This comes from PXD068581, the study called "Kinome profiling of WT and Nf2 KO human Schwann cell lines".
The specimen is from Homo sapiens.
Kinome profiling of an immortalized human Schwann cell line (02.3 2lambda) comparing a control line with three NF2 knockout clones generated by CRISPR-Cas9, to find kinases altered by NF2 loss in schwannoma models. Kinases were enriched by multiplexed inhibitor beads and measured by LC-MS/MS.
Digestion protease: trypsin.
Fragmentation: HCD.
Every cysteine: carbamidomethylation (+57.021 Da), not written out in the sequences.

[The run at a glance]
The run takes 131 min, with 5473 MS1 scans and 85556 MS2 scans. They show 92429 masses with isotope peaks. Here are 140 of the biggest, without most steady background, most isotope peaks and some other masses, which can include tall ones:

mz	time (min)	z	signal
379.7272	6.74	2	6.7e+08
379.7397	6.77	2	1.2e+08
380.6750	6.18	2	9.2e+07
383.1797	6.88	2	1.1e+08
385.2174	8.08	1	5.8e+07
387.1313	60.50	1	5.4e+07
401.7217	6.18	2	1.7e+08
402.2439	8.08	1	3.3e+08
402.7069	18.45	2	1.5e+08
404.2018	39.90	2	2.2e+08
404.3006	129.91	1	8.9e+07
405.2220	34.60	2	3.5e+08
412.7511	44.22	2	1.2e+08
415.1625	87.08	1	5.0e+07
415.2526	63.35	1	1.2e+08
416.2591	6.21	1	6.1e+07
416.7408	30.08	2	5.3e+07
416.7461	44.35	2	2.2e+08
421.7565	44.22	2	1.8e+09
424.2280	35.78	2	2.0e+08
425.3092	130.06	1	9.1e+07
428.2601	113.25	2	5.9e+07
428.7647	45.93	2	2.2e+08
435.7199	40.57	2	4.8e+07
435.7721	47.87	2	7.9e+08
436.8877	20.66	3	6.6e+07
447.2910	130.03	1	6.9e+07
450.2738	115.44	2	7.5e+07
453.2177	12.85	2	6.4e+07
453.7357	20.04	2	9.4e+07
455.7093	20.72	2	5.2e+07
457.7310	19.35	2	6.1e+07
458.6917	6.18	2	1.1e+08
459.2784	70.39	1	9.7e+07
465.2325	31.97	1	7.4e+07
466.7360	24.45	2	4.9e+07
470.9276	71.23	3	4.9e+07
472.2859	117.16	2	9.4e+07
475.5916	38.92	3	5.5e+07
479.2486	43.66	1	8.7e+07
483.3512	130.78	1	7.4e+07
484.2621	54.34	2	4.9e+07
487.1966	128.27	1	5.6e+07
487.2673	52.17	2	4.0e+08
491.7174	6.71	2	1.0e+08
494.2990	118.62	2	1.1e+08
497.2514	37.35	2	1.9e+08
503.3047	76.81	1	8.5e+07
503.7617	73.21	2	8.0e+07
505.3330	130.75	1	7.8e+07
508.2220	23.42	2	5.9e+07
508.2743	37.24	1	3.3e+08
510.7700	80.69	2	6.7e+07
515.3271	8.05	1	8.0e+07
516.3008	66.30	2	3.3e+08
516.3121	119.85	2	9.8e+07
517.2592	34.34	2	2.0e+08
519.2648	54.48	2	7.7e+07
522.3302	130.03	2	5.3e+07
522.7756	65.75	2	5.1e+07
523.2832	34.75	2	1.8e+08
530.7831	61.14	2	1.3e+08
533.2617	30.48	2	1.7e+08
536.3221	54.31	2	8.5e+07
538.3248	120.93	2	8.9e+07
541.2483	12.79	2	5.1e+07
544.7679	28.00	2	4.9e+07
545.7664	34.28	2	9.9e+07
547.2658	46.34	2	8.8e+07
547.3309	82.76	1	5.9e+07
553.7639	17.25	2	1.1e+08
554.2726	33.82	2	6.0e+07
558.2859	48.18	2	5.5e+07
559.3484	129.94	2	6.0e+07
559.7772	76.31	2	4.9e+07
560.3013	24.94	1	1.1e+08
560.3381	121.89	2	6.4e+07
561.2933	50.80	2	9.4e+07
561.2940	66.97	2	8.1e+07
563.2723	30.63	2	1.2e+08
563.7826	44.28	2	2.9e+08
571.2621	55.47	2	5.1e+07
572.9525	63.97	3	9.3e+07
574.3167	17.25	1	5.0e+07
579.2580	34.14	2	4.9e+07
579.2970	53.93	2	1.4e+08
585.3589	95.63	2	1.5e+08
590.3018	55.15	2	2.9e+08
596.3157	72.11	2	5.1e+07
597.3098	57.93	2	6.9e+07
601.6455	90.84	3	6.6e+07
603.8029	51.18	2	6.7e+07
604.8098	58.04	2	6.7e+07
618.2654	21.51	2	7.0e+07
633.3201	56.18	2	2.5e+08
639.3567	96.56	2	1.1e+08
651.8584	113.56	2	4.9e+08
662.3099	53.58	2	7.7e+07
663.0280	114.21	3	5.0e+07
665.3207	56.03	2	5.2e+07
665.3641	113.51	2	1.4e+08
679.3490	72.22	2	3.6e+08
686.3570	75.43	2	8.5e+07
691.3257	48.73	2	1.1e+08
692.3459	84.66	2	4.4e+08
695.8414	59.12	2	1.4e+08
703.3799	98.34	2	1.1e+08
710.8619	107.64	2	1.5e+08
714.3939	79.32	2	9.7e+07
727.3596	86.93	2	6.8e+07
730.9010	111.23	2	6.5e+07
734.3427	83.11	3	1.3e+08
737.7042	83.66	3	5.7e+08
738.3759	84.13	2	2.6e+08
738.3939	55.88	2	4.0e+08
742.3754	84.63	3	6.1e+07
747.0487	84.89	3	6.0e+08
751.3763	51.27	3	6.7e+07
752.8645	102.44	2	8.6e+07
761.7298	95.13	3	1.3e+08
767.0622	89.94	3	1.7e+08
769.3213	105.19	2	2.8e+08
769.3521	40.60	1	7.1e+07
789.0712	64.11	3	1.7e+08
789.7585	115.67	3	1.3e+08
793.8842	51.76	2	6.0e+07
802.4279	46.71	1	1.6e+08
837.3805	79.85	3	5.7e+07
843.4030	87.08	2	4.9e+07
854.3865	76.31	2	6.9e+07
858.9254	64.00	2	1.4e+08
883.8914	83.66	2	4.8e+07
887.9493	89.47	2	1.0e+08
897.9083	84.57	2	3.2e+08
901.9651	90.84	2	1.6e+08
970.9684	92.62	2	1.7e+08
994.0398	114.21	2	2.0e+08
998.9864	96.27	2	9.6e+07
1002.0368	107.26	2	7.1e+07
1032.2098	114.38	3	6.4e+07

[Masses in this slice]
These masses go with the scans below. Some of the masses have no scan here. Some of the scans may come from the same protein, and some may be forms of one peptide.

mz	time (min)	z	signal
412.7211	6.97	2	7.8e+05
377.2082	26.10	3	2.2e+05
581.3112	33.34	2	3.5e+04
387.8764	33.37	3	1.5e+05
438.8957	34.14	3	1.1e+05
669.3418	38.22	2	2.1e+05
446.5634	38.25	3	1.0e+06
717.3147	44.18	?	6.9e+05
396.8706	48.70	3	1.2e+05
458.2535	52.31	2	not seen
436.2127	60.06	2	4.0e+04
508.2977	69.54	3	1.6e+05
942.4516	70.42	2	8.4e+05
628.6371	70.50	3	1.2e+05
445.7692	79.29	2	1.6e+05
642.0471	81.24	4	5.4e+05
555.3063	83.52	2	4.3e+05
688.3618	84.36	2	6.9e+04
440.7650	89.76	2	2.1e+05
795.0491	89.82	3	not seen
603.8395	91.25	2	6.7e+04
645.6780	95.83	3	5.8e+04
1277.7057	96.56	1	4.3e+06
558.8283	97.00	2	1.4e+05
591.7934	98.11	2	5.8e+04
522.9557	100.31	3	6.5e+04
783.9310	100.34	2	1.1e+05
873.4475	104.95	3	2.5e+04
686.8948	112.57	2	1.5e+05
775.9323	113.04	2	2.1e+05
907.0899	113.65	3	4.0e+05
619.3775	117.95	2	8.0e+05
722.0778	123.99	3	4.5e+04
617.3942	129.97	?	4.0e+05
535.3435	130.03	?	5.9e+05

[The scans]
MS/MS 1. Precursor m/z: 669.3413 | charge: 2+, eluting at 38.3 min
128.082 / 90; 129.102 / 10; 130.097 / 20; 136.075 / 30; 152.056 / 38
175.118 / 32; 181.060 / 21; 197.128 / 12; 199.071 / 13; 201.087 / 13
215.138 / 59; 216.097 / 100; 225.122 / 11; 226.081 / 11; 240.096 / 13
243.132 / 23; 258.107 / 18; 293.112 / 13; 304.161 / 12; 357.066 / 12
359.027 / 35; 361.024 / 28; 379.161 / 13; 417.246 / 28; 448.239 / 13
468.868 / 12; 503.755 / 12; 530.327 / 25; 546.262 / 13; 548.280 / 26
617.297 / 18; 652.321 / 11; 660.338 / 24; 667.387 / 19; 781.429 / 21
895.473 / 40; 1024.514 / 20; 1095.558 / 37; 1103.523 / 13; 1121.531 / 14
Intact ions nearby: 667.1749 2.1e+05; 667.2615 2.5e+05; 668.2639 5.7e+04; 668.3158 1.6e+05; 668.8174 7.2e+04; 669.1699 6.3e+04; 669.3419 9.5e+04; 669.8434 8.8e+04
Identified fragments:
- y1+ +R, 175.118
- y2+ +E, 304.161
- y3+ +L, 417.246
- y4+ +I, 530.327
- y5+ +H, 667.387
- y6+ +N, 781.429
- y7+ +N, 895.473
- y7++, 448.239
- y8+ +E, 1024.514
- y9+ +A, 1095.558
- y9++, 548.280
- b2+ +EL, 243.132
- y8-H2O++, 503.755
- b2-H2O+, 225.122
- a2+, 215.138
- precursor-H2O++, 660.338
- AE internal, 201.087
Putative peptide: ELAENNHILER
Match confidence: 0.99
Alternative assignments: none
Source protein: Serine/threonine-protein kinase TBK1 (TBK1, Q9UHD2)

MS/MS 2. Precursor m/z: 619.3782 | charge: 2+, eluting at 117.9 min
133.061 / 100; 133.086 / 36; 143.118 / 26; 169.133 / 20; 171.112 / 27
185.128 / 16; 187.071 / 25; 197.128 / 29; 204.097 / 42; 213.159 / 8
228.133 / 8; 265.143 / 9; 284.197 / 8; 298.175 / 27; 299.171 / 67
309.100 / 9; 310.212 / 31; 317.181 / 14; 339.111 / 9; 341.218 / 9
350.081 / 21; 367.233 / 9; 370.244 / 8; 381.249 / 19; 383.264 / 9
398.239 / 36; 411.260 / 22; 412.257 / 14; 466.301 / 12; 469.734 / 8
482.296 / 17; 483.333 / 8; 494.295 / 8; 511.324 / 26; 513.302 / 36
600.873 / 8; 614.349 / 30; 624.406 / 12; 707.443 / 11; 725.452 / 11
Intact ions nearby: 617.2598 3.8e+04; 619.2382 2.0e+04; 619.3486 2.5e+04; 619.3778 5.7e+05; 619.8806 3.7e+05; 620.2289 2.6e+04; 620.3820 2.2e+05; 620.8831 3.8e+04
Identified fragments:
- y1+ +N, 133.061
- y2+ +A, 204.097
- y3+ +L, 317.181
- y5+ +PV, 513.302
- y6+ +T, 614.349
- b2+ +GL, 171.112
- b3+ +Q, 299.171
- b4+ +V, 398.239
- b5+ +L, 511.324
- b6+ +L, 624.406
- b7+ +T, 725.452
- y2-NH3+, 187.071
- b5-NH3+, 494.295
- b7-H2O+, 707.443
- a2+, 143.118
- a4+, 370.244
- PV-CO internal, 169.133
- LA internal, 185.128
- PV internal, 197.128
- VL internal, 213.159
- QV internal, 228.133
- VLA internal, 284.197
- TPV internal, 298.175
- PVL internal, 310.212
- LQV internal, 341.218
- PVLA internal, 381.249
- LTPV internal, 411.260
Putative peptide: GLQVLLTPVLAN
Match confidence: 0.99
Alternative assignments: none
Source protein: Serine/threonine-protein kinase TBK1 (TBK1, Q9UHD2)

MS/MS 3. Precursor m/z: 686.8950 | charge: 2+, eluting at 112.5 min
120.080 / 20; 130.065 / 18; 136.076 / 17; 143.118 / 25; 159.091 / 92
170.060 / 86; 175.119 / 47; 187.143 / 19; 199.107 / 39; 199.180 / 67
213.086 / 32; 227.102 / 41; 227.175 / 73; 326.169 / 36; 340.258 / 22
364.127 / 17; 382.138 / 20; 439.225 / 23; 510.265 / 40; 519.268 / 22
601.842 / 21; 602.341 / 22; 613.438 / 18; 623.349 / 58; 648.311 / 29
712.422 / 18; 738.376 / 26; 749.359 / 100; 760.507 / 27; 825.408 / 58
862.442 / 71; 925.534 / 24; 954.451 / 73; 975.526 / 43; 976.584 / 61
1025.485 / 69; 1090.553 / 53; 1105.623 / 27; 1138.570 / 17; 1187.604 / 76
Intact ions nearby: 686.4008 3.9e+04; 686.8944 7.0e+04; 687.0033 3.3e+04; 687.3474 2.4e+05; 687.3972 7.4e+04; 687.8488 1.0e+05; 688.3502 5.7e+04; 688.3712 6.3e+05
Identified fragments:
- y1+ +R, 175.119
- y5+, 613.438
- y6+ +F, 760.507
- y8+ +SE, 976.584
- y9+ +E, 1105.623
- y10++ +P, 601.842
- a2+, 143.118
- imm. F, 120.080
- y10++ isotope, 602.341
Putative peptide: GLPESEFLIVLR
Match confidence: 0.90
Alternative assignments: none
Source protein: Serine/threonine-protein kinase TBK1 (TBK1, Q9UHD2)

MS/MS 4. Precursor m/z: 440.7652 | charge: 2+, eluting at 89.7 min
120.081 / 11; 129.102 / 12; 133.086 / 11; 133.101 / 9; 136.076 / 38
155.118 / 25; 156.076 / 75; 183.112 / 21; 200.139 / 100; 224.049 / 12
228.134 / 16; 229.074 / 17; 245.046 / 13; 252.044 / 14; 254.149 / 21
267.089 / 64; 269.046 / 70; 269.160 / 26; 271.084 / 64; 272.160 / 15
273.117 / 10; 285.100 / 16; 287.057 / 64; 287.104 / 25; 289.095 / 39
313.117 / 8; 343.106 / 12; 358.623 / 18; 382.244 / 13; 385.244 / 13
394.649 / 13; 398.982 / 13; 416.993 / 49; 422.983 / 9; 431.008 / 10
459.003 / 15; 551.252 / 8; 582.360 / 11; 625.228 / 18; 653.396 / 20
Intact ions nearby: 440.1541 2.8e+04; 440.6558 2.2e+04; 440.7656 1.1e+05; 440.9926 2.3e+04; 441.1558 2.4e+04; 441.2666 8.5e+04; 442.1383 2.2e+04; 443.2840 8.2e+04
Identified fragments:
- y1+ +H, 156.076
- y2+ +L, 269.160
- y3+ +L, 382.244
- y5+ +SL, 582.360
- y6+ +A, 653.396
- b2+ +NL, 228.134
- a2+, 200.139
- LAS-H2O internal, 254.149
- LAS internal, 272.160
- LASL internal, 385.244
Putative peptide: NLASLLLH
Match confidence: 0.98
Alternative assignments: none
Source protein: tRNA (32-2'-O)-methyltransferase regulator THADA (THADA, Q6YHU6)

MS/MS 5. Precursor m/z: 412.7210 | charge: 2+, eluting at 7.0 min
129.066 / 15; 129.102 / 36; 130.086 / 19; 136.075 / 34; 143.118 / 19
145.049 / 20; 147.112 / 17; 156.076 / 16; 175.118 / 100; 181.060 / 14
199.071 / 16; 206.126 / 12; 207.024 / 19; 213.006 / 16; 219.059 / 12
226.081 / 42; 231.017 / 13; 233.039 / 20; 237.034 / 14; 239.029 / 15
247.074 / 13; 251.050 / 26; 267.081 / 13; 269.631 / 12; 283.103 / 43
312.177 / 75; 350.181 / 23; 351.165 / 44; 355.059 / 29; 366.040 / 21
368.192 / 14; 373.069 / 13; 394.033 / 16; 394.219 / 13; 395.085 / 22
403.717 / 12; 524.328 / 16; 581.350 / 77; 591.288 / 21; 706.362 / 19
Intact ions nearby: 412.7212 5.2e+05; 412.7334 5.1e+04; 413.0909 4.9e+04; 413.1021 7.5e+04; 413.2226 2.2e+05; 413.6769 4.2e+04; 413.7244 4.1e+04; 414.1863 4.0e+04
Identified fragments:
- y1+ +R, 175.118
- y2+ +H, 312.177
- y4+ +IV, 524.328
- y5+ +G, 581.350
- y3-NH3+, 394.219
- b2-H2O+, 226.081
- b3-H2O+, 283.103
- precursor-H2O++, 403.717
Putative peptide: ENGIVHR
Match confidence: 0.98
Alternative assignments: none
Source protein: Serine/threonine-protein kinase TBK1 (TBK1, Q9UHD2) (or a close relative)

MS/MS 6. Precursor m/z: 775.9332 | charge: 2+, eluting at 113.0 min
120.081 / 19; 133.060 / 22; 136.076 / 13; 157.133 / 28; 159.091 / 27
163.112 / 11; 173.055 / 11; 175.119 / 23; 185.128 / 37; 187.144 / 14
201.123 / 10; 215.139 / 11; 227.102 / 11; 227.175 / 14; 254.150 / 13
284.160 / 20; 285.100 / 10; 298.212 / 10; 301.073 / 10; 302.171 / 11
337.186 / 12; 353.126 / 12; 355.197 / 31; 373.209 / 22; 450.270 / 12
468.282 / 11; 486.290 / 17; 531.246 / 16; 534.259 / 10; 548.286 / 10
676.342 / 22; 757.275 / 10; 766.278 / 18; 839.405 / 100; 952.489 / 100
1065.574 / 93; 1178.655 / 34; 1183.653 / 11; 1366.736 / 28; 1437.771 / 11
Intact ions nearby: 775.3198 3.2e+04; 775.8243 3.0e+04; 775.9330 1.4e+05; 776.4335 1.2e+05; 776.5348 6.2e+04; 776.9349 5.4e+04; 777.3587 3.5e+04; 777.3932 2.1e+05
Identified fragments:
- y1+ +R, 175.119
- y4+ +ELM, 548.286
- y5+ +Q, 676.342
- y6+ +Y, 839.405
- y7+ +L, 952.489
- y8+ +L, 1065.574
- y9+ +L, 1178.655
- y11+ +ST, 1366.736
- y12+ +A, 1437.771
- b2+ +IA, 185.128
- b4+ +ST, 373.209
- b5+ +L, 486.290
- b3-H2O+, 254.150
- b4-H2O+, 355.197
- b5-H2O+, 468.282
- a2+, 157.133
- TL-CO internal, 187.144
- TL internal, 215.139
- LL internal, 227.175
- STL-H2O internal, 284.160
- STL internal, 302.171
- imm. Y, 136.076
Putative peptide: IASTLLLYQELMR
Match confidence: 0.99
Alternative assignments: none
Source protein: Serine/threonine-protein kinase TBK1 (TBK1, Q9UHD2)

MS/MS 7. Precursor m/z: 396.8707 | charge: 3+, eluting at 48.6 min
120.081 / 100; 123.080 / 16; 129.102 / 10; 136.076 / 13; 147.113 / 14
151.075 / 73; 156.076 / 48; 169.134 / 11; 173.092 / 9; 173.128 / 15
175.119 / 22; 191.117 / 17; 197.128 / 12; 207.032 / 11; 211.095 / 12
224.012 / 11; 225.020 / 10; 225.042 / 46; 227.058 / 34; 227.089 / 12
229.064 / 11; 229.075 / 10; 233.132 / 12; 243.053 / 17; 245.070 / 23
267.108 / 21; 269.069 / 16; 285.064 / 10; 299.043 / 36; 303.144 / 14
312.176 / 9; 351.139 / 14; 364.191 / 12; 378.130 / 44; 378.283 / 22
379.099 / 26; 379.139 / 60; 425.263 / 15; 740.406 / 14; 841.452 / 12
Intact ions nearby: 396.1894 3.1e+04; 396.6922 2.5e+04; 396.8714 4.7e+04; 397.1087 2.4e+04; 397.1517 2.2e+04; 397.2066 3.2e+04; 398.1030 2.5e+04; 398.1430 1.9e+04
Identified fragments:
- y1+ +R, 175.119
- y2+ +H, 312.176
- y3+ +L, 425.263
- y6+ +SDI, 740.406
- y7+ +T, 841.452
- a2+, 191.117
- imm. F, 120.081
Putative peptide: FAETSDILHR
Match confidence: 0.80
Alternative assignments: none
Source protein: Serine/threonine-protein kinase TBK1 (TBK1, Q9UHD2), if the peptide is right

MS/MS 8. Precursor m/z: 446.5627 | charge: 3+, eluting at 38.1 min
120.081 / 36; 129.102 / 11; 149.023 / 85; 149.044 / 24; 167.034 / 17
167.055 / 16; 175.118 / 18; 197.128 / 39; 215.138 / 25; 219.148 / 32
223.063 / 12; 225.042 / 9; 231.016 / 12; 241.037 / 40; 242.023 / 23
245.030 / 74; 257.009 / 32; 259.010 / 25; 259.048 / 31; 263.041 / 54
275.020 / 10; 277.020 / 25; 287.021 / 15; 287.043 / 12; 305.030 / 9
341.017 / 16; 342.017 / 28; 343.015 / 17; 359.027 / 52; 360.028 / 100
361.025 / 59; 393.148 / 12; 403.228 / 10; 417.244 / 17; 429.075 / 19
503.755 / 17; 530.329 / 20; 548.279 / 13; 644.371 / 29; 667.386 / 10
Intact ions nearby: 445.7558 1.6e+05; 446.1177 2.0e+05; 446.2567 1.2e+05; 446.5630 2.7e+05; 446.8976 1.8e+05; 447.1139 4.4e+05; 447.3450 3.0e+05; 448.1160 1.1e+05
Same neutral mass as scan 1, at another charge and at about the same time. The peaks in common include scan 1's y1+, y3+, y4+, y5+ and y9++.
Identified fragments:
- y1+ +R, 175.118
- y3+ +LE, 417.244
- y4+ +I, 530.329
- y5+ +H, 667.386
- y9++, 548.279
- y8-H2O++, 503.755
- a2+, 215.138
Putative peptide: ELAENNHILER
Match confidence: 0.90
Alternative assignments: none
Source protein: Serine/threonine-protein kinase TBK1 (TBK1, Q9UHD2)

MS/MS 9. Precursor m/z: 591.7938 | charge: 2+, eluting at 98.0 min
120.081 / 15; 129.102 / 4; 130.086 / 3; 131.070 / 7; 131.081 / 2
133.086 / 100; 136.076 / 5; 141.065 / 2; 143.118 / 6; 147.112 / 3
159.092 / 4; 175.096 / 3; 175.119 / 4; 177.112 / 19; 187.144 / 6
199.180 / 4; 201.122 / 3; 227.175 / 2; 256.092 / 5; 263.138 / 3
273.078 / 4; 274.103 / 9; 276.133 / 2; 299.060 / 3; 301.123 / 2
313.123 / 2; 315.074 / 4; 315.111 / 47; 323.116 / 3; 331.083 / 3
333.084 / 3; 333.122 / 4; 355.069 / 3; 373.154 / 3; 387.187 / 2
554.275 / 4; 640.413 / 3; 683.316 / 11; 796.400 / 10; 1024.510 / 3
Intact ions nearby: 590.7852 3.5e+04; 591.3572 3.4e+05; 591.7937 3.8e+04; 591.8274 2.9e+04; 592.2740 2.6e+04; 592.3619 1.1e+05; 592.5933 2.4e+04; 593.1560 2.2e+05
Identified fragments:
- y1+ +R, 175.119
- y4+ +TMF, 554.275
- y5+ +E, 683.316
- y6+ +L, 796.400
- y8+ +DL, 1024.510
- b3+ +ASD, 274.103
- b4+ +L, 387.187
- b2-H2O+, 141.065
- b3-H2O+, 256.092
- a2+, 131.081
- imm. F, 120.081
Putative peptide: ASDLLETMFR
Match confidence: 0.99
Alternative assignments: none
Source protein: tRNA (32-2'-O)-methyltransferase regulator THADA (THADA, Q6YHU6)

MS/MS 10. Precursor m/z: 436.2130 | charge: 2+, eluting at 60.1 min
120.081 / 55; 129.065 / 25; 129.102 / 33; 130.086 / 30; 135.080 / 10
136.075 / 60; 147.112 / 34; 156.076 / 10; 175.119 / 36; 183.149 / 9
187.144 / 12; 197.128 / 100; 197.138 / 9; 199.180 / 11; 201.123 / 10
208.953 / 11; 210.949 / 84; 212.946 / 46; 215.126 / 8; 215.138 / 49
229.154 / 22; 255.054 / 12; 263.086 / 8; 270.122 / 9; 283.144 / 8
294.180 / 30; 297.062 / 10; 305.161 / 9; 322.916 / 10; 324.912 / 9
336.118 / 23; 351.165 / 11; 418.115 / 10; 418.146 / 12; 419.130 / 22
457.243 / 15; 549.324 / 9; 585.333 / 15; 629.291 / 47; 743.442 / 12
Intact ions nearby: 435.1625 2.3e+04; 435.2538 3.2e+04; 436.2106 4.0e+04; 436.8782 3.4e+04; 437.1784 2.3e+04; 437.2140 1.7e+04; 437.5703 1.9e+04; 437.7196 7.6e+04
Identified fragments:
- y1+ +K, 147.112
- y2+ +F, 294.180
- y3+ +Y, 457.243
- y5+ +GD, 629.291
- y1-H2O+, 129.102
- y1-NH3+, 130.086
- a2+, 215.138
- GDY internal, 336.118
- imm. F, 120.081
- imm. Y, 136.075
Putative peptide: EIGDYFK
Match confidence: 0.95
Alternative assignments: none
Source protein: tRNA (32-2'-O)-methyltransferase regulator THADA (THADA, Q6YHU6)

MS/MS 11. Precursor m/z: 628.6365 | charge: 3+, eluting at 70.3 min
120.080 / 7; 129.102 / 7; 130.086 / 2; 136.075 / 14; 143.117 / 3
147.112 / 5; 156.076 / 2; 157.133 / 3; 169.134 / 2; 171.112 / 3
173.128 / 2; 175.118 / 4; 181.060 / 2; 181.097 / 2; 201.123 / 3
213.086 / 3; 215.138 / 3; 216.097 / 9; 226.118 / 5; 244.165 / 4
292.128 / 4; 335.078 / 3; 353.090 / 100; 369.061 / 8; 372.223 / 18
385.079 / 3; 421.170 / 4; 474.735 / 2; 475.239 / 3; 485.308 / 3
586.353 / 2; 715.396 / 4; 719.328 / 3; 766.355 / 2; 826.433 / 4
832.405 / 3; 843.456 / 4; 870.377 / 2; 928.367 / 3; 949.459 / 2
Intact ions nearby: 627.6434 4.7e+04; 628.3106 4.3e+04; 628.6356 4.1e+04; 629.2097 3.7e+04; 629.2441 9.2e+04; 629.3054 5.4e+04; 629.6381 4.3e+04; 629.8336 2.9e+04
Identified fragments:
- y1+ +K, 147.112
- y3+ +PQ, 372.223
- y4+ +L, 485.308
- y5+ +T, 586.353
- y6+ +E, 715.396
- y7+ +Q, 843.456
- b2+ +YQ, 292.128
- b3+ +E, 421.170
- b7+, 928.367
- y1-H2O+, 129.102
- y1-NH3+, 130.086
- y7-NH3+, 826.433
- imm. Y, 136.075
Putative peptide: YQEYTNELQETLPQK
Match confidence: 0.99
Alternative assignments: none
Source protein: Serine/threonine-protein kinase TBK1 (TBK1, Q9UHD2)

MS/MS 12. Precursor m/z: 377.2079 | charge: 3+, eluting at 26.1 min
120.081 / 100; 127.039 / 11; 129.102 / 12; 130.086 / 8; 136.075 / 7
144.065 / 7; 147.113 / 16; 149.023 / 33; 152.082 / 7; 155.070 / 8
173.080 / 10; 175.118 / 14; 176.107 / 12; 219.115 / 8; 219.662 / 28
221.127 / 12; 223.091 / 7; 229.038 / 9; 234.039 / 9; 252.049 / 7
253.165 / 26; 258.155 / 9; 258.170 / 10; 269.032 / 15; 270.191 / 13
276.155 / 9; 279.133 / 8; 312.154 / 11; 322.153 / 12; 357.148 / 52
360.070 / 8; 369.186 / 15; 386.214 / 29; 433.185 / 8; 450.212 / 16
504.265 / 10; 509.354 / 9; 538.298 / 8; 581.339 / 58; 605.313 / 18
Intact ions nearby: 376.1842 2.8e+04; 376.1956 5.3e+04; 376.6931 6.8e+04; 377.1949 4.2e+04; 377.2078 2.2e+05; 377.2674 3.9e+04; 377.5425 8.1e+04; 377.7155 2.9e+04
Identified fragments:
- y1+ +R, 175.118
- y2+ +M(ox), 322.153
- y3+ +Q, 450.212
- b2+ +LR, 270.191
- b5+ +PVD, 581.339
- y2-CH4SO+, 258.155
- y3-CH4SO+, 386.214
- y3-NH3+, 433.185
- b2-NH3+, 253.165
- PVD internal, 312.154
Putative peptide: LRPVDVQM(ox)R
Match confidence: 0.99
Alternative assignments: none
Source protein: Serine/threonine-protein kinase TBK1 (TBK1, Q9UHD2)

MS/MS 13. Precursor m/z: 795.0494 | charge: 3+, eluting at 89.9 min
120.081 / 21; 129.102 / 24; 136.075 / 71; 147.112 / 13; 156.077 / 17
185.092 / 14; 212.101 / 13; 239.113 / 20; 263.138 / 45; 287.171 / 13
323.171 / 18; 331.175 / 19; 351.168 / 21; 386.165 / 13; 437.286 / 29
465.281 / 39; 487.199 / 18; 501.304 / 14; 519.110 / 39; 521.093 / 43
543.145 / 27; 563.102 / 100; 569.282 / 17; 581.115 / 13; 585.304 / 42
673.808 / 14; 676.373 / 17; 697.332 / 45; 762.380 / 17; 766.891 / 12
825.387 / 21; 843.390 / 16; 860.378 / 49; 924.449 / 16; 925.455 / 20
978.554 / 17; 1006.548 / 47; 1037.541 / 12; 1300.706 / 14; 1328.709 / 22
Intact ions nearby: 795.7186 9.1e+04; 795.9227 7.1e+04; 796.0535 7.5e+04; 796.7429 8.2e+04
Identified fragments:
- y1+ +K, 147.112
- y3+ +GM(ox), 351.168
- y7+, 825.387
- y8+ +V, 924.449
- y9+ +L, 1037.541
- y14++, 762.380
- b2+ +HT, 239.113
- b4+ +M(ox)T, 487.199
- b6+ +PI, 697.332
- b12++, 673.808
- y1-H2O+, 129.102
- y3-CH4SO+, 287.171
- y5-CH4SO+, 501.304
- PSSN internal, 386.165
- imm. Y, 136.075
Putative peptide: HTM(ox)TPIYPSSNTLVEMTLGM(ox)K
Match confidence: 0.85
Alternative assignments: HTM(ox)TPIYPSSNTLVEM(ox)TLGMK, 0.05
Too few site-determining ions to place the modification firmly.
Source protein: Serine/threonine-protein kinase TBK1 (TBK1, Q9UHD2)

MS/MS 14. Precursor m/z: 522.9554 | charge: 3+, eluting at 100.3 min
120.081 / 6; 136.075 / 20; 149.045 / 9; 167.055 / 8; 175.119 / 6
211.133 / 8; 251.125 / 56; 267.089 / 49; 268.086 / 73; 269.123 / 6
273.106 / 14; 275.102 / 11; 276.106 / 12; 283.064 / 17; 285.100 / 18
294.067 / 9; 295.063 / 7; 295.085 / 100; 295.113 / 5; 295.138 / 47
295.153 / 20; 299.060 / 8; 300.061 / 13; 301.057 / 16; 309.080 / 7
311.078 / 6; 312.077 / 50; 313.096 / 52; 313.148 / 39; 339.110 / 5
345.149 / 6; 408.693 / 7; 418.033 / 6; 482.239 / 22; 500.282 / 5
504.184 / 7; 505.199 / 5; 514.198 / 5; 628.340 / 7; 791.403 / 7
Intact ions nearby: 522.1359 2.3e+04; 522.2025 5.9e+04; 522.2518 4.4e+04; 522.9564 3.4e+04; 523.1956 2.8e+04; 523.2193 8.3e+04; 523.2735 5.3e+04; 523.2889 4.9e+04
Identified fragments:
- y1+ +R, 175.119
- y4-CH4SO+, 500.282
- y5-CH4SO+, 628.340
- y6-CH4SO+, 791.403
- imm. Y, 136.075
Putative peptide: IASTLLLYQELM(ox)R
Match confidence: 0.60
Alternative assignments: none
Source protein: Serine/threonine-protein kinase TBK1 (TBK1, Q9UHD2), if the peptide is right

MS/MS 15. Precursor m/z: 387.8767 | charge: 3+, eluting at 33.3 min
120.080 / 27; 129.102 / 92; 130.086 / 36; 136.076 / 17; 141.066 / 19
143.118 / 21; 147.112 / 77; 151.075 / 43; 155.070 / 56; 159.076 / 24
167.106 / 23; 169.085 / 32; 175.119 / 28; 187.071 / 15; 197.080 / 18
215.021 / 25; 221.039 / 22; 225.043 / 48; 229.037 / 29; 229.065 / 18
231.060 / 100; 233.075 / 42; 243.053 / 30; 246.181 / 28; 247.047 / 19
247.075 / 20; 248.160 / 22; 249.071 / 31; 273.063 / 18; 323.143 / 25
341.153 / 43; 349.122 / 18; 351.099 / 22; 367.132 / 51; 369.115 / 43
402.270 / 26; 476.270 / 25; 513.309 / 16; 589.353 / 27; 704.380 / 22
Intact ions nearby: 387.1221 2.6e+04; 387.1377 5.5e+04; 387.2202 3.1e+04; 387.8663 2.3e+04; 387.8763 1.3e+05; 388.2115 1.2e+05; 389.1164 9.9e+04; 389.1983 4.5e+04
Identified fragments:
- y1+ +K, 147.112
- y2+ +V, 246.181
- y4+ +GV, 402.270
- y1-H2O+, 129.102
- y1-NH3+, 130.086
- y5-H2O+, 513.309
Putative peptide: LKEEMEGVVK
Match confidence: 0.90
Alternative assignments: none
Source protein: Serine/threonine-protein kinase TBK1 (TBK1, Q9UHD2)

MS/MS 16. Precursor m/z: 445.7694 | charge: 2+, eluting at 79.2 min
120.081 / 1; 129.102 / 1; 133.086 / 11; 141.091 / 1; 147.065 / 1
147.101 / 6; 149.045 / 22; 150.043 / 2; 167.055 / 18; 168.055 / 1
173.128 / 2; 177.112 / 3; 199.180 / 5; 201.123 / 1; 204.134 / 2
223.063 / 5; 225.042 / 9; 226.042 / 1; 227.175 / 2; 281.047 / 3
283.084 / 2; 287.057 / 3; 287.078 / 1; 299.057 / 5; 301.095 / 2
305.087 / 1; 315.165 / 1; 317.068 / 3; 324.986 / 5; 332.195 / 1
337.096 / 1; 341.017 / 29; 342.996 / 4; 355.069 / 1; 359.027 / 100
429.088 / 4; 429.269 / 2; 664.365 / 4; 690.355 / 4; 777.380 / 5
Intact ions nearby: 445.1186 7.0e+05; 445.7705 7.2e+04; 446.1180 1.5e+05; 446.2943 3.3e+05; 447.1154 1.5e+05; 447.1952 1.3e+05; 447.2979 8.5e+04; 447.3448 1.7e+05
Identified fragments:
- y2+ +GK, 204.134
- y6+, 664.365
- b2+ +LL, 227.175
- y1-H2O+, 129.102
- y3-H2O+, 315.165
- a2+, 199.180
- imm. F, 120.081
Putative peptide: LLAFLEGK
Match confidence: 0.90
Alternative assignments: none
Source protein: tRNA (32-2'-O)-methyltransferase regulator THADA (THADA, Q6YHU6)

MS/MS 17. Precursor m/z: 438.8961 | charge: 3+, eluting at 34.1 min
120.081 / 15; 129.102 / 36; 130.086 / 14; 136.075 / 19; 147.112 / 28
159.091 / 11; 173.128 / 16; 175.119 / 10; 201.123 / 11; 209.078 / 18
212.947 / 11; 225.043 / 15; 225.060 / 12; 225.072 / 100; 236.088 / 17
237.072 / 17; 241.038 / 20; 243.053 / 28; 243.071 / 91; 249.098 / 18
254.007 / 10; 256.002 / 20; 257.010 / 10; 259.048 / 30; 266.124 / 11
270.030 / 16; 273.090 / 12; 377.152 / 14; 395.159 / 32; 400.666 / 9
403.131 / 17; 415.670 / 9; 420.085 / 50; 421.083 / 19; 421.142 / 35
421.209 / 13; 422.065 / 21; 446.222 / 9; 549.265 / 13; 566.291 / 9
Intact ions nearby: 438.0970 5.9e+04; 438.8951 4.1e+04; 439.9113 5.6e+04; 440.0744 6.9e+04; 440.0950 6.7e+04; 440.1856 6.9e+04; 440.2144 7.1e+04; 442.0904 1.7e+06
Identified fragments:
- y1+ +K, 147.112
- y4+ +QQY, 566.291
- b2+ +QH, 266.124
- y1-H2O+, 129.102
- y1-NH3+, 130.086
- y3-NH3+, 421.209
- y4-NH3+, 549.265
- b2-NH3+, 249.098
- imm. Y, 136.075
Putative peptide: QHPSVSLQQYK
Match confidence: 0.90
Alternative assignments: none
Source protein: tRNA (32-2'-O)-methyltransferase regulator THADA (THADA, Q6YHU6)

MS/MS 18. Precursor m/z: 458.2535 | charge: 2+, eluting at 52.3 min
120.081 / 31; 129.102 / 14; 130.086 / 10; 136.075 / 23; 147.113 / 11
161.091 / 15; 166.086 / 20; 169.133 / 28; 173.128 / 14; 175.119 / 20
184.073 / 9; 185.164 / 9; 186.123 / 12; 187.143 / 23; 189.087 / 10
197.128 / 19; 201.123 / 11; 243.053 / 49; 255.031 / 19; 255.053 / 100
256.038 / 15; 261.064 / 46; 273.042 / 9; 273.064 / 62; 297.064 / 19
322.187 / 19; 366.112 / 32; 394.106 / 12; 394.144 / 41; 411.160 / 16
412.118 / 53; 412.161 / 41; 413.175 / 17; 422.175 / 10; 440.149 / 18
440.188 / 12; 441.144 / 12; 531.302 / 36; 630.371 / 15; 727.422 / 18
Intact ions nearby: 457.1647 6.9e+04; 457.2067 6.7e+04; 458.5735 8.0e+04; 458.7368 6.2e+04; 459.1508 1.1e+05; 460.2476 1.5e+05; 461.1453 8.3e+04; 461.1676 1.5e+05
Identified fragments:
- y1+ +R, 175.119
- y4+ +WAV, 531.302
- y5+ +V, 630.371
- y6+ +P, 727.422
- b2+ +TS, 189.087
- a2+, 161.091
Putative peptide: TSPVWAVR
Match confidence: 0.80
Alternative assignments: none
Source protein: tRNA (32-2'-O)-methyltransferase regulator THADA (THADA, Q6YHU6), if the peptide is right

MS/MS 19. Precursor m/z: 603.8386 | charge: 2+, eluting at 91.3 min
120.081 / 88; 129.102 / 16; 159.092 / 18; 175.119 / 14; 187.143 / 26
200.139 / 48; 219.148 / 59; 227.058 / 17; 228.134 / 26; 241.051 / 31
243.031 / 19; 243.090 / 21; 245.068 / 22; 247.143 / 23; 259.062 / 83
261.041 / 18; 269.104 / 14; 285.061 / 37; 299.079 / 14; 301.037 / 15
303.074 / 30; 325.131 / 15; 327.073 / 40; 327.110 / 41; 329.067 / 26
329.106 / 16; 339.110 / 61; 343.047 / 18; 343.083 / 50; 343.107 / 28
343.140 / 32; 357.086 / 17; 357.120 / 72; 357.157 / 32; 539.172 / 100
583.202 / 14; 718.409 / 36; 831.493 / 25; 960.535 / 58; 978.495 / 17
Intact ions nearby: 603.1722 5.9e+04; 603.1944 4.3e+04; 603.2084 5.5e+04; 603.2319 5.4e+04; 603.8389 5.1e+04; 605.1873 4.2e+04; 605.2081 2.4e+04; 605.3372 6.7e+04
Identified fragments:
- y1+ +R, 175.119
- y6+, 718.409
- y7+ +L, 831.493
- y8+ +E, 960.535
- b2+ +FV, 247.143
- a2+, 219.148
- imm. F, 120.081
Putative peptide: FVELTESLLR
Match confidence: 0.80
Alternative assignments: none
Source protein: tRNA (32-2'-O)-methyltransferase regulator THADA (THADA, Q6YHU6), if the peptide is right

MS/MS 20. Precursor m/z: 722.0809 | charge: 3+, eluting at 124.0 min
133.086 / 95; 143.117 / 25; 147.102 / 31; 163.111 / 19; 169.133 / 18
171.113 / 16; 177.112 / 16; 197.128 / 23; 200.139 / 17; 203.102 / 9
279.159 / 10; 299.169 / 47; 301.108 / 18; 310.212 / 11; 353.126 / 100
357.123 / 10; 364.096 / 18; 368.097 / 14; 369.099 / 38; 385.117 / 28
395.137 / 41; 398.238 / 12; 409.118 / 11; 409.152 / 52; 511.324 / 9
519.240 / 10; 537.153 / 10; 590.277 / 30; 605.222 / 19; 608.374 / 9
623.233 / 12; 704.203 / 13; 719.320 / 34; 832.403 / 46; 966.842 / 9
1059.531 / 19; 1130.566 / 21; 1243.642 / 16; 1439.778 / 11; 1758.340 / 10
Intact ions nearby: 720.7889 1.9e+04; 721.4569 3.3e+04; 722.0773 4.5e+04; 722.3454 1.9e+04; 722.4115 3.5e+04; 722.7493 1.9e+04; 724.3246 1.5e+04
Against scan 2, this peptide measures about 926.48 Da heavier. Shared peaks include scan 2's b2+, b3+, b4+ and b5+. Moved by the same mass: that scan's y1+ to 1059.531 (y9+ here), y2+ to 1130.566 (y10+ here), y3+ to 1243.642 (y11+ here), y5+ to 1439.778 (y13+ here).
Identified fragments:
- y4+, 519.240
- y5+ +A, 590.277
- y6+ +E, 719.320
- y7+ +L, 832.403
- y9+ +NI, 1059.531
- y10+ +A, 1130.566
- y11+ +L, 1243.642
- y13+ +PV, 1439.778
- b2+ +GL, 171.113
- b3+ +Q, 299.169
- b4+ +V, 398.238
- b5+ +L, 511.324
- a2+, 143.117
- PVL internal, 310.212
- PVLANI internal, 608.374
Putative peptide: GLQVLLTPVLANILEADQEK
Match confidence: 0.99
Alternative assignments: none
Source protein: Serine/threonine-protein kinase TBK1 (TBK1, Q9UHD2)

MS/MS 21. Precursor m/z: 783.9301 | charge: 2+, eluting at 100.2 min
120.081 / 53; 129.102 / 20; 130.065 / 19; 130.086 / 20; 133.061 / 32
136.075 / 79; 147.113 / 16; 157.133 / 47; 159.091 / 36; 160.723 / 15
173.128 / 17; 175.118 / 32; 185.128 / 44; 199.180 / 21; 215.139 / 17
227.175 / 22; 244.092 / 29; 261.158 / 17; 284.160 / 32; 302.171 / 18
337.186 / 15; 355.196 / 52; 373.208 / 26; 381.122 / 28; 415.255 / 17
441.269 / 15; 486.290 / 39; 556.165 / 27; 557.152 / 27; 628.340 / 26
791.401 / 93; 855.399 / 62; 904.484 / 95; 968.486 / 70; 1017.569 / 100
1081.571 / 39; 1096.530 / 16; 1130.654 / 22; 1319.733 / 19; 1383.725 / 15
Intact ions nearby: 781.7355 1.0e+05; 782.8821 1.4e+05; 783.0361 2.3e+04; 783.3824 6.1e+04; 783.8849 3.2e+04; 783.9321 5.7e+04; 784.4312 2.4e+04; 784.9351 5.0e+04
Against scan 6, the neutral mass is about 15.99 Da heavier. Shared peaks include that scan's b2+, b4+, b5+ and y1+. Moved by the same mass: scan 6's y6+ to 855.399, y7+ to 968.486, y8+ to 1081.571.
Identified fragments:
- y1+ +R, 175.118
- y6+, 855.399
- y7+ +L, 968.486
- y8+ +L, 1081.571
- b2+ +IA, 185.128
- b4+ +ST, 373.208
- b5+ +L, 486.290
- y5-CH4SO+, 628.340
- y6-CH4SO+, 791.401
- y7-CH4SO+, 904.484
- y8-CH4SO+, 1017.569
- y9-CH4SO+, 1130.654
- b4-H2O+, 355.196
- a2+, 157.133
- STL-H2O internal, 284.160
- STL internal, 302.171
- STLL internal, 415.255
- imm. Y, 136.075
Putative peptide: IASTLLLYQELM(ox)R
Match confidence: 0.99
Alternative assignments: none
Source protein: Serine/threonine-protein kinase TBK1 (TBK1, Q9UHD2)

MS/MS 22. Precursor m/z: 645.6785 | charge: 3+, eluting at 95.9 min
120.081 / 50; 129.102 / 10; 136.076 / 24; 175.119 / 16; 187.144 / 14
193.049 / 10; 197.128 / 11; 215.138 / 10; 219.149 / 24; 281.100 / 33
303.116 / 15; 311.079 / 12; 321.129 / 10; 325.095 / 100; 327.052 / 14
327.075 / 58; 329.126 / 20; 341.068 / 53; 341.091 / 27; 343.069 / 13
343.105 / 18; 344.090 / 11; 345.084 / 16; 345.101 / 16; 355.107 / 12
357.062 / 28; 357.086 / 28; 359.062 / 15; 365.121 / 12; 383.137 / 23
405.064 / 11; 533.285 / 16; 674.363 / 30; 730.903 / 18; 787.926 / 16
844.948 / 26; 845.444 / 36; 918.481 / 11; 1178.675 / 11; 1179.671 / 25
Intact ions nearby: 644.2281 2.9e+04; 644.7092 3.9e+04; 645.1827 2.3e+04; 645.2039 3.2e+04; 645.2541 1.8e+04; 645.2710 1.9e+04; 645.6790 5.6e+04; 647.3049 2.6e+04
Identified fragments:
- y1+ +R, 175.119
- y4+ +VQM, 533.285
- y11++, 674.363
- y12++ +I, 730.903
- y13++ +N, 787.926
- y14++ +N, 844.948
- y15++ +F, 918.481
- a2+, 219.149
- imm. F, 120.081
- y14++ isotope, 845.444
Putative peptide: VFNNISFLRPVDVQMR
Match confidence: 0.90
Alternative assignments: none
Source protein: Serine/threonine-protein kinase TBK1 (TBK1, Q9UHD2)

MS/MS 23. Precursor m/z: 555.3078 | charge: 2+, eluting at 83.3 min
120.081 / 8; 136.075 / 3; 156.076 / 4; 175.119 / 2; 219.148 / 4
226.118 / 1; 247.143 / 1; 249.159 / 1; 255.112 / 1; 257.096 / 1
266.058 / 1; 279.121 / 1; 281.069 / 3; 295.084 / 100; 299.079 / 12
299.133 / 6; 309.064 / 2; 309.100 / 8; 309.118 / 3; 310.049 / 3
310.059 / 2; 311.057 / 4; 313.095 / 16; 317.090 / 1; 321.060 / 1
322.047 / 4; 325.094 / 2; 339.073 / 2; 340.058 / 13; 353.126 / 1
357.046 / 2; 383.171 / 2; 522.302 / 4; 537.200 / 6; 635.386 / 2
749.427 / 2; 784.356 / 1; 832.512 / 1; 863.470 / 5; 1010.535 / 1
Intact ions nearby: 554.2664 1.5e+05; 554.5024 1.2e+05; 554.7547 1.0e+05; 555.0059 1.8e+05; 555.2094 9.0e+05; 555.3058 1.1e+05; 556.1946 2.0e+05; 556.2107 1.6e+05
Identified fragments:
- y1+ +R, 175.119
- y4+ +SFL, 522.302
- y5+ +I, 635.386
- y6+ +N, 749.427
- y7+ +N, 863.470
- y8+ +F, 1010.535
- b2+ +VF, 247.143
- a2+, 219.148
- imm. F, 120.081
Putative peptide: VFNNISFLR
Match confidence: 0.90
Alternative assignments: none
Source protein: Serine/threonine-protein kinase TBK1 (TBK1, Q9UHD2)

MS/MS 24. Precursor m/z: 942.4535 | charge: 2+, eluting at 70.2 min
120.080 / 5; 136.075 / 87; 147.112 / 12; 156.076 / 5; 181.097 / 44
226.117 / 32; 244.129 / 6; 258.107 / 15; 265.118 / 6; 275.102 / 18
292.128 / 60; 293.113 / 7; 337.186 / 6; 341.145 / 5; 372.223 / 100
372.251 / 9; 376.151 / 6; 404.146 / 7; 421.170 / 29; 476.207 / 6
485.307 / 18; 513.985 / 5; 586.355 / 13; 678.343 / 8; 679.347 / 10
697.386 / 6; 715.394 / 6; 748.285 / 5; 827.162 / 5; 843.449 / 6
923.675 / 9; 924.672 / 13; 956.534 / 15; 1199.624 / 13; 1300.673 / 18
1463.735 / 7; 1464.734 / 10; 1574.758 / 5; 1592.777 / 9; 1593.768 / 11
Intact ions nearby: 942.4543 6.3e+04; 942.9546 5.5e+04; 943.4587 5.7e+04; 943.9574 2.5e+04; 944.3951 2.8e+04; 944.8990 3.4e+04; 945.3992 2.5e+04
The same neutral mass as scan 11, at another charge and at about the same time. Shared peaks include scan 11's b2+, b3+, y1+, y3+, y4+, y5+, y6+ and y7+.
Identified fragments:
- y1+ +K, 147.112
- y3+ +PQ, 372.223
- y4+ +L, 485.307
- y5+ +T, 586.355
- y6+ +E, 715.394
- y7+ +Q, 843.449
- y8+ +L, 956.534
- y10+ +NE, 1199.624
- y11+ +T, 1300.673
- y12+ +Y, 1463.735
- y13+ +E, 1592.777
- b2+ +YQ, 292.128
- b3+ +E, 421.170
- y6-H2O+, 697.386
- y13-H2O+, 1574.758
- b2-NH3+, 275.102
- b3-NH3+, 404.146
- PQ internal, 226.117
- QE internal, 258.107
- YT internal, 265.118
- EY internal, 293.113
- imm. Y, 136.075
- y12+ isotope, 1464.734
- y13+ isotope, 1593.768
Putative peptide: YQEYTNELQETLPQK
Match confidence: 0.99
Alternative assignments: none
Source protein: Serine/threonine-protein kinase TBK1 (TBK1, Q9UHD2)

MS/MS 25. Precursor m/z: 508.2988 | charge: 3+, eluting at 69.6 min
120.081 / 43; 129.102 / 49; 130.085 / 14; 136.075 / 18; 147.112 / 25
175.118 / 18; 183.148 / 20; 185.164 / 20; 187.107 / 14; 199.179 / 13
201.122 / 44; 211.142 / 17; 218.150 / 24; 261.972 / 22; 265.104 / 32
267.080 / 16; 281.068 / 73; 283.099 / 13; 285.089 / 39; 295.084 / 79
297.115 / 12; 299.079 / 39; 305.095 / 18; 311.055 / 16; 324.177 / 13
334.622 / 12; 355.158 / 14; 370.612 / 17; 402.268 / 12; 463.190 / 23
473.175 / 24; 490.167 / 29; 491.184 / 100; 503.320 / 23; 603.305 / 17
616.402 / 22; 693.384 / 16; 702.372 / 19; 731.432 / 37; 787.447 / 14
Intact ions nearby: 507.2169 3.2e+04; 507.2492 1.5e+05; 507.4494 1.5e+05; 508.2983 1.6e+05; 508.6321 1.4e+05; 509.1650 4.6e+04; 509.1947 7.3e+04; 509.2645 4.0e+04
Identified fragments:
- y1+ +K, 147.112
- y2+ +A, 218.150
- y4+ +AL, 402.268
- y5+ +T, 503.320
- y6+ +L, 616.402
- y7+ +D, 731.432
- b2+ +PL, 211.142
- b7+, 693.384
- y1-H2O+, 129.102
- y1-NH3+, 130.085
- y2-NH3+, 201.122
- a2+, 183.148
- PAGE internal, 355.158
Putative peptide: PLKPAGEVDLTALAK
Match confidence: 0.99
Alternative assignments: none
Source protein: Isoform 3 of Mitogen-activated protein kinase kinase kinase kinase 4 (MAP4K4, O95819-3) (or a close relative)

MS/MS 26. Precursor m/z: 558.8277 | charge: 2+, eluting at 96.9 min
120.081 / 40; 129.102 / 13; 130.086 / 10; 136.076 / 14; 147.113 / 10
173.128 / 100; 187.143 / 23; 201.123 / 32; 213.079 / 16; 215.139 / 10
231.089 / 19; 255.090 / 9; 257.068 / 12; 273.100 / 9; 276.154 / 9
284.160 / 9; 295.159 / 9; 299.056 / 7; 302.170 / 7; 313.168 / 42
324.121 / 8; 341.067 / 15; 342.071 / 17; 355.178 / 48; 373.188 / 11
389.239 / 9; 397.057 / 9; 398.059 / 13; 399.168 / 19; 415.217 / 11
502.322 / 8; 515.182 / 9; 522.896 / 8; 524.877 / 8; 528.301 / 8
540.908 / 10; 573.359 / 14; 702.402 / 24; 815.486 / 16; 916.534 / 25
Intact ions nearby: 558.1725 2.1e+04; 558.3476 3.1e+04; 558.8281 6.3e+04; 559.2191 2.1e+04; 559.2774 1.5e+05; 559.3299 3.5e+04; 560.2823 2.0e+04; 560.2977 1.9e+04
Identified fragments:
- y1+ +K, 147.113
- y2+ +E, 276.154
- y3+ +L, 389.239
- y4+ +L, 502.322
- y5+ +A, 573.359
- y6+ +E, 702.402
- y7+ +L, 815.486
- y8+ +T, 916.534
- b2+ +SL, 201.123
- b3+ +T, 302.170
- y1-H2O+, 129.102
- y1-NH3+, 130.086
- b3-H2O+, 284.160
- a2+, 173.128
- TLEA internal, 415.217
Putative peptide: SLTLEALLEK
Match confidence: 0.99
Alternative assignments: none
Source protein: tRNA (32-2'-O)-methyltransferase regulator THADA (THADA, Q6YHU6)

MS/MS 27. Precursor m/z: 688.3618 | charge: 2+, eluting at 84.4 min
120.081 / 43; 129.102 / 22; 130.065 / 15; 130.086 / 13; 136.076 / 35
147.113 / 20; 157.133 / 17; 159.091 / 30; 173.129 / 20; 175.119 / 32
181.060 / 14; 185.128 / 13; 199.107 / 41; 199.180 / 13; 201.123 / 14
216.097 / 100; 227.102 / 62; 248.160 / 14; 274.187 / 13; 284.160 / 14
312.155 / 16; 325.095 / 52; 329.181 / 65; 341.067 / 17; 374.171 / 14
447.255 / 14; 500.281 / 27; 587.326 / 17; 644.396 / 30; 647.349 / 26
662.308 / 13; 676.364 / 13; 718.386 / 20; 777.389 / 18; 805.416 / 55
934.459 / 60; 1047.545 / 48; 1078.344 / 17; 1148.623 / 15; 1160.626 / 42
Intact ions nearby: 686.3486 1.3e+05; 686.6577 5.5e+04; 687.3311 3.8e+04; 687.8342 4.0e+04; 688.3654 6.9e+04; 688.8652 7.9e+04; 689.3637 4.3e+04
Identified fragments:
- y1+ +R, 175.119
- y2+ +V, 274.187
- y4+ +PE, 500.281
- y5+ +F, 647.349
- y6+ +A, 718.386
- y7+ +S, 805.416
- y8+ +E, 934.459
- y9+ +L, 1047.545
- y10+ +L, 1160.626
- b2+ +SQ, 216.097
- b3+ +L, 329.181
- b3-NH3+, 312.155
- PE-CO internal, 199.107
- PE internal, 227.102
- FPE internal, 374.171
- imm. F, 120.081
Putative peptide: SQLLESAFPEVR
Match confidence: 0.99
Alternative assignments: none
Source protein: tRNA (32-2'-O)-methyltransferase regulator THADA (THADA, Q6YHU6)

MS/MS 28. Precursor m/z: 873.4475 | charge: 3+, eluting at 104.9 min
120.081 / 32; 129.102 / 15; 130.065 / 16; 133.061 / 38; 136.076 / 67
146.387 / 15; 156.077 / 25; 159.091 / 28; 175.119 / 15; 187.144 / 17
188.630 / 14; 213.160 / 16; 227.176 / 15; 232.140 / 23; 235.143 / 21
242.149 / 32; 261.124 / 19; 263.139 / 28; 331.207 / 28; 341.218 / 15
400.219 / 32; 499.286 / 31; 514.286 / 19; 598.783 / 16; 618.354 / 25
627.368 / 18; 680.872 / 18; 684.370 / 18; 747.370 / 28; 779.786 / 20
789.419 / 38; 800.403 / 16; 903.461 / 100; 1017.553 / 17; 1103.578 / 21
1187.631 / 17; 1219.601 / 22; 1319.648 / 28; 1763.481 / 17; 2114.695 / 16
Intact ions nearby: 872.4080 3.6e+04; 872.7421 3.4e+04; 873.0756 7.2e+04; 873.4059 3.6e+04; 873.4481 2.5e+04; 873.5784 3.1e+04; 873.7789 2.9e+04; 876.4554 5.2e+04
Identified fragments:
- y1+ +R, 175.119
- y2+ +G, 232.140
- y3+ +V, 331.207
- y6+ +SSI, 618.354
- y8+ +GN, 789.419
- y9+ +N, 903.461
- y11+ +SL, 1103.578
- y13+ +TD, 1319.648
- b4+, 400.219
- b5+ +V, 499.286
- y16-NH3++, 800.403
- IQV internal, 341.218
Putative peptide: SAIQVLESSSPSLTDSLNGNSSIVGR
Match confidence: 0.90
Alternative assignments: none
Source protein: tRNA (32-2'-O)-methyltransferase regulator THADA (THADA, Q6YHU6)

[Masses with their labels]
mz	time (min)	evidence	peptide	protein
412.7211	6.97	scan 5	ENGIVHR	TBK1 (or a close relative)
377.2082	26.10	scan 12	LRPVDVQM(ox)R	TBK1
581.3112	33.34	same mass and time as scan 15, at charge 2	LKEEMEGVVK	TBK1
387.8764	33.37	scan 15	LKEEMEGVVK	TBK1
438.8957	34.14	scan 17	QHPSVSLQQYK	THADA
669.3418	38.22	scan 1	ELAENNHILER	TBK1
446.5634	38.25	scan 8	ELAENNHILER	TBK1
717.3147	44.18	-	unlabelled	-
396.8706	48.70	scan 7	FAETSDILHR (uncertain)	TBK1, if the peptide is right
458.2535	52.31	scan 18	TSPVWAVR (uncertain)	THADA, if the peptide is right
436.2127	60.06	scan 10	EIGDYFK	THADA
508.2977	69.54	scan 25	PLKPAGEVDLTALAK	MAP4K4 (or a close relative)
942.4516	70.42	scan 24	YQEYTNELQETLPQK	TBK1
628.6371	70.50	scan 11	YQEYTNELQETLPQK	TBK1
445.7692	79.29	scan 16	LLAFLEGK	THADA
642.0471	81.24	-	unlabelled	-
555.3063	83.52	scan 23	VFNNISFLR	TBK1
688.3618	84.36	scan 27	SQLLESAFPEVR	THADA
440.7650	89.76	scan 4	NLASLLLH	THADA
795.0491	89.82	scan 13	HTM(ox)TPIYPSSNTLVEMTLGM(ox)K (site uncertain)	TBK1
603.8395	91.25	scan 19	FVELTESLLR (uncertain)	THADA, if the peptide is right
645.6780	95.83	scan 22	VFNNISFLRPVDVQMR	TBK1
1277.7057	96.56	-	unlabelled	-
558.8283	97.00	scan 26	SLTLEALLEK	THADA
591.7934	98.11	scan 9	ASDLLETMFR	THADA
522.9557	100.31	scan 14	IASTLLLYQELM(ox)R (uncertain)	TBK1, if the peptide is right
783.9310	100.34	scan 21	IASTLLLYQELM(ox)R	TBK1
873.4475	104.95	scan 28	SAIQVLESSSPSLTDSLNGNSSIVGR	THADA
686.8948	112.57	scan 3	GLPESEFLIVLR	TBK1
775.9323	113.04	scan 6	IASTLLLYQELMR	TBK1
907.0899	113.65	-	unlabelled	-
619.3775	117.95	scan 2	GLQVLLTPVLAN	TBK1
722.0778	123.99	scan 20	GLQVLLTPVLANILEADQEK	TBK1
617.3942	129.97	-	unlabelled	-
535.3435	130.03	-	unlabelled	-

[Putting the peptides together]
- Scans 1, 2, 3, 5, 6, 8, 11, 12, 13, 15, 20, 21, 22, 23 and 24: 12 peptides of Serine/threonine-protein kinase TBK1 (TBK1, Q9UHD2). These scans cover residues 39-54, 106-117, 128-134, 272-291, 428-440, 647-661, 671-691 and 693-713 of its 729 residues. 1 of the peptides could also come from a close relative. Scans 7 and 14 may belong here too.
- Scans 4, 9, 10, 16, 17, 26, 27 and 28: 8 peptides of tRNA (32-2'-O)-methyltransferase regulator THADA (THADA, Q6YHU6). These scans cover residues 34-41, 366-391, 494-503, 719-729, 1091-1097, 1546-1567 and 1917-1924 of its 1953 residues. Scans 18 and 19 may belong here too.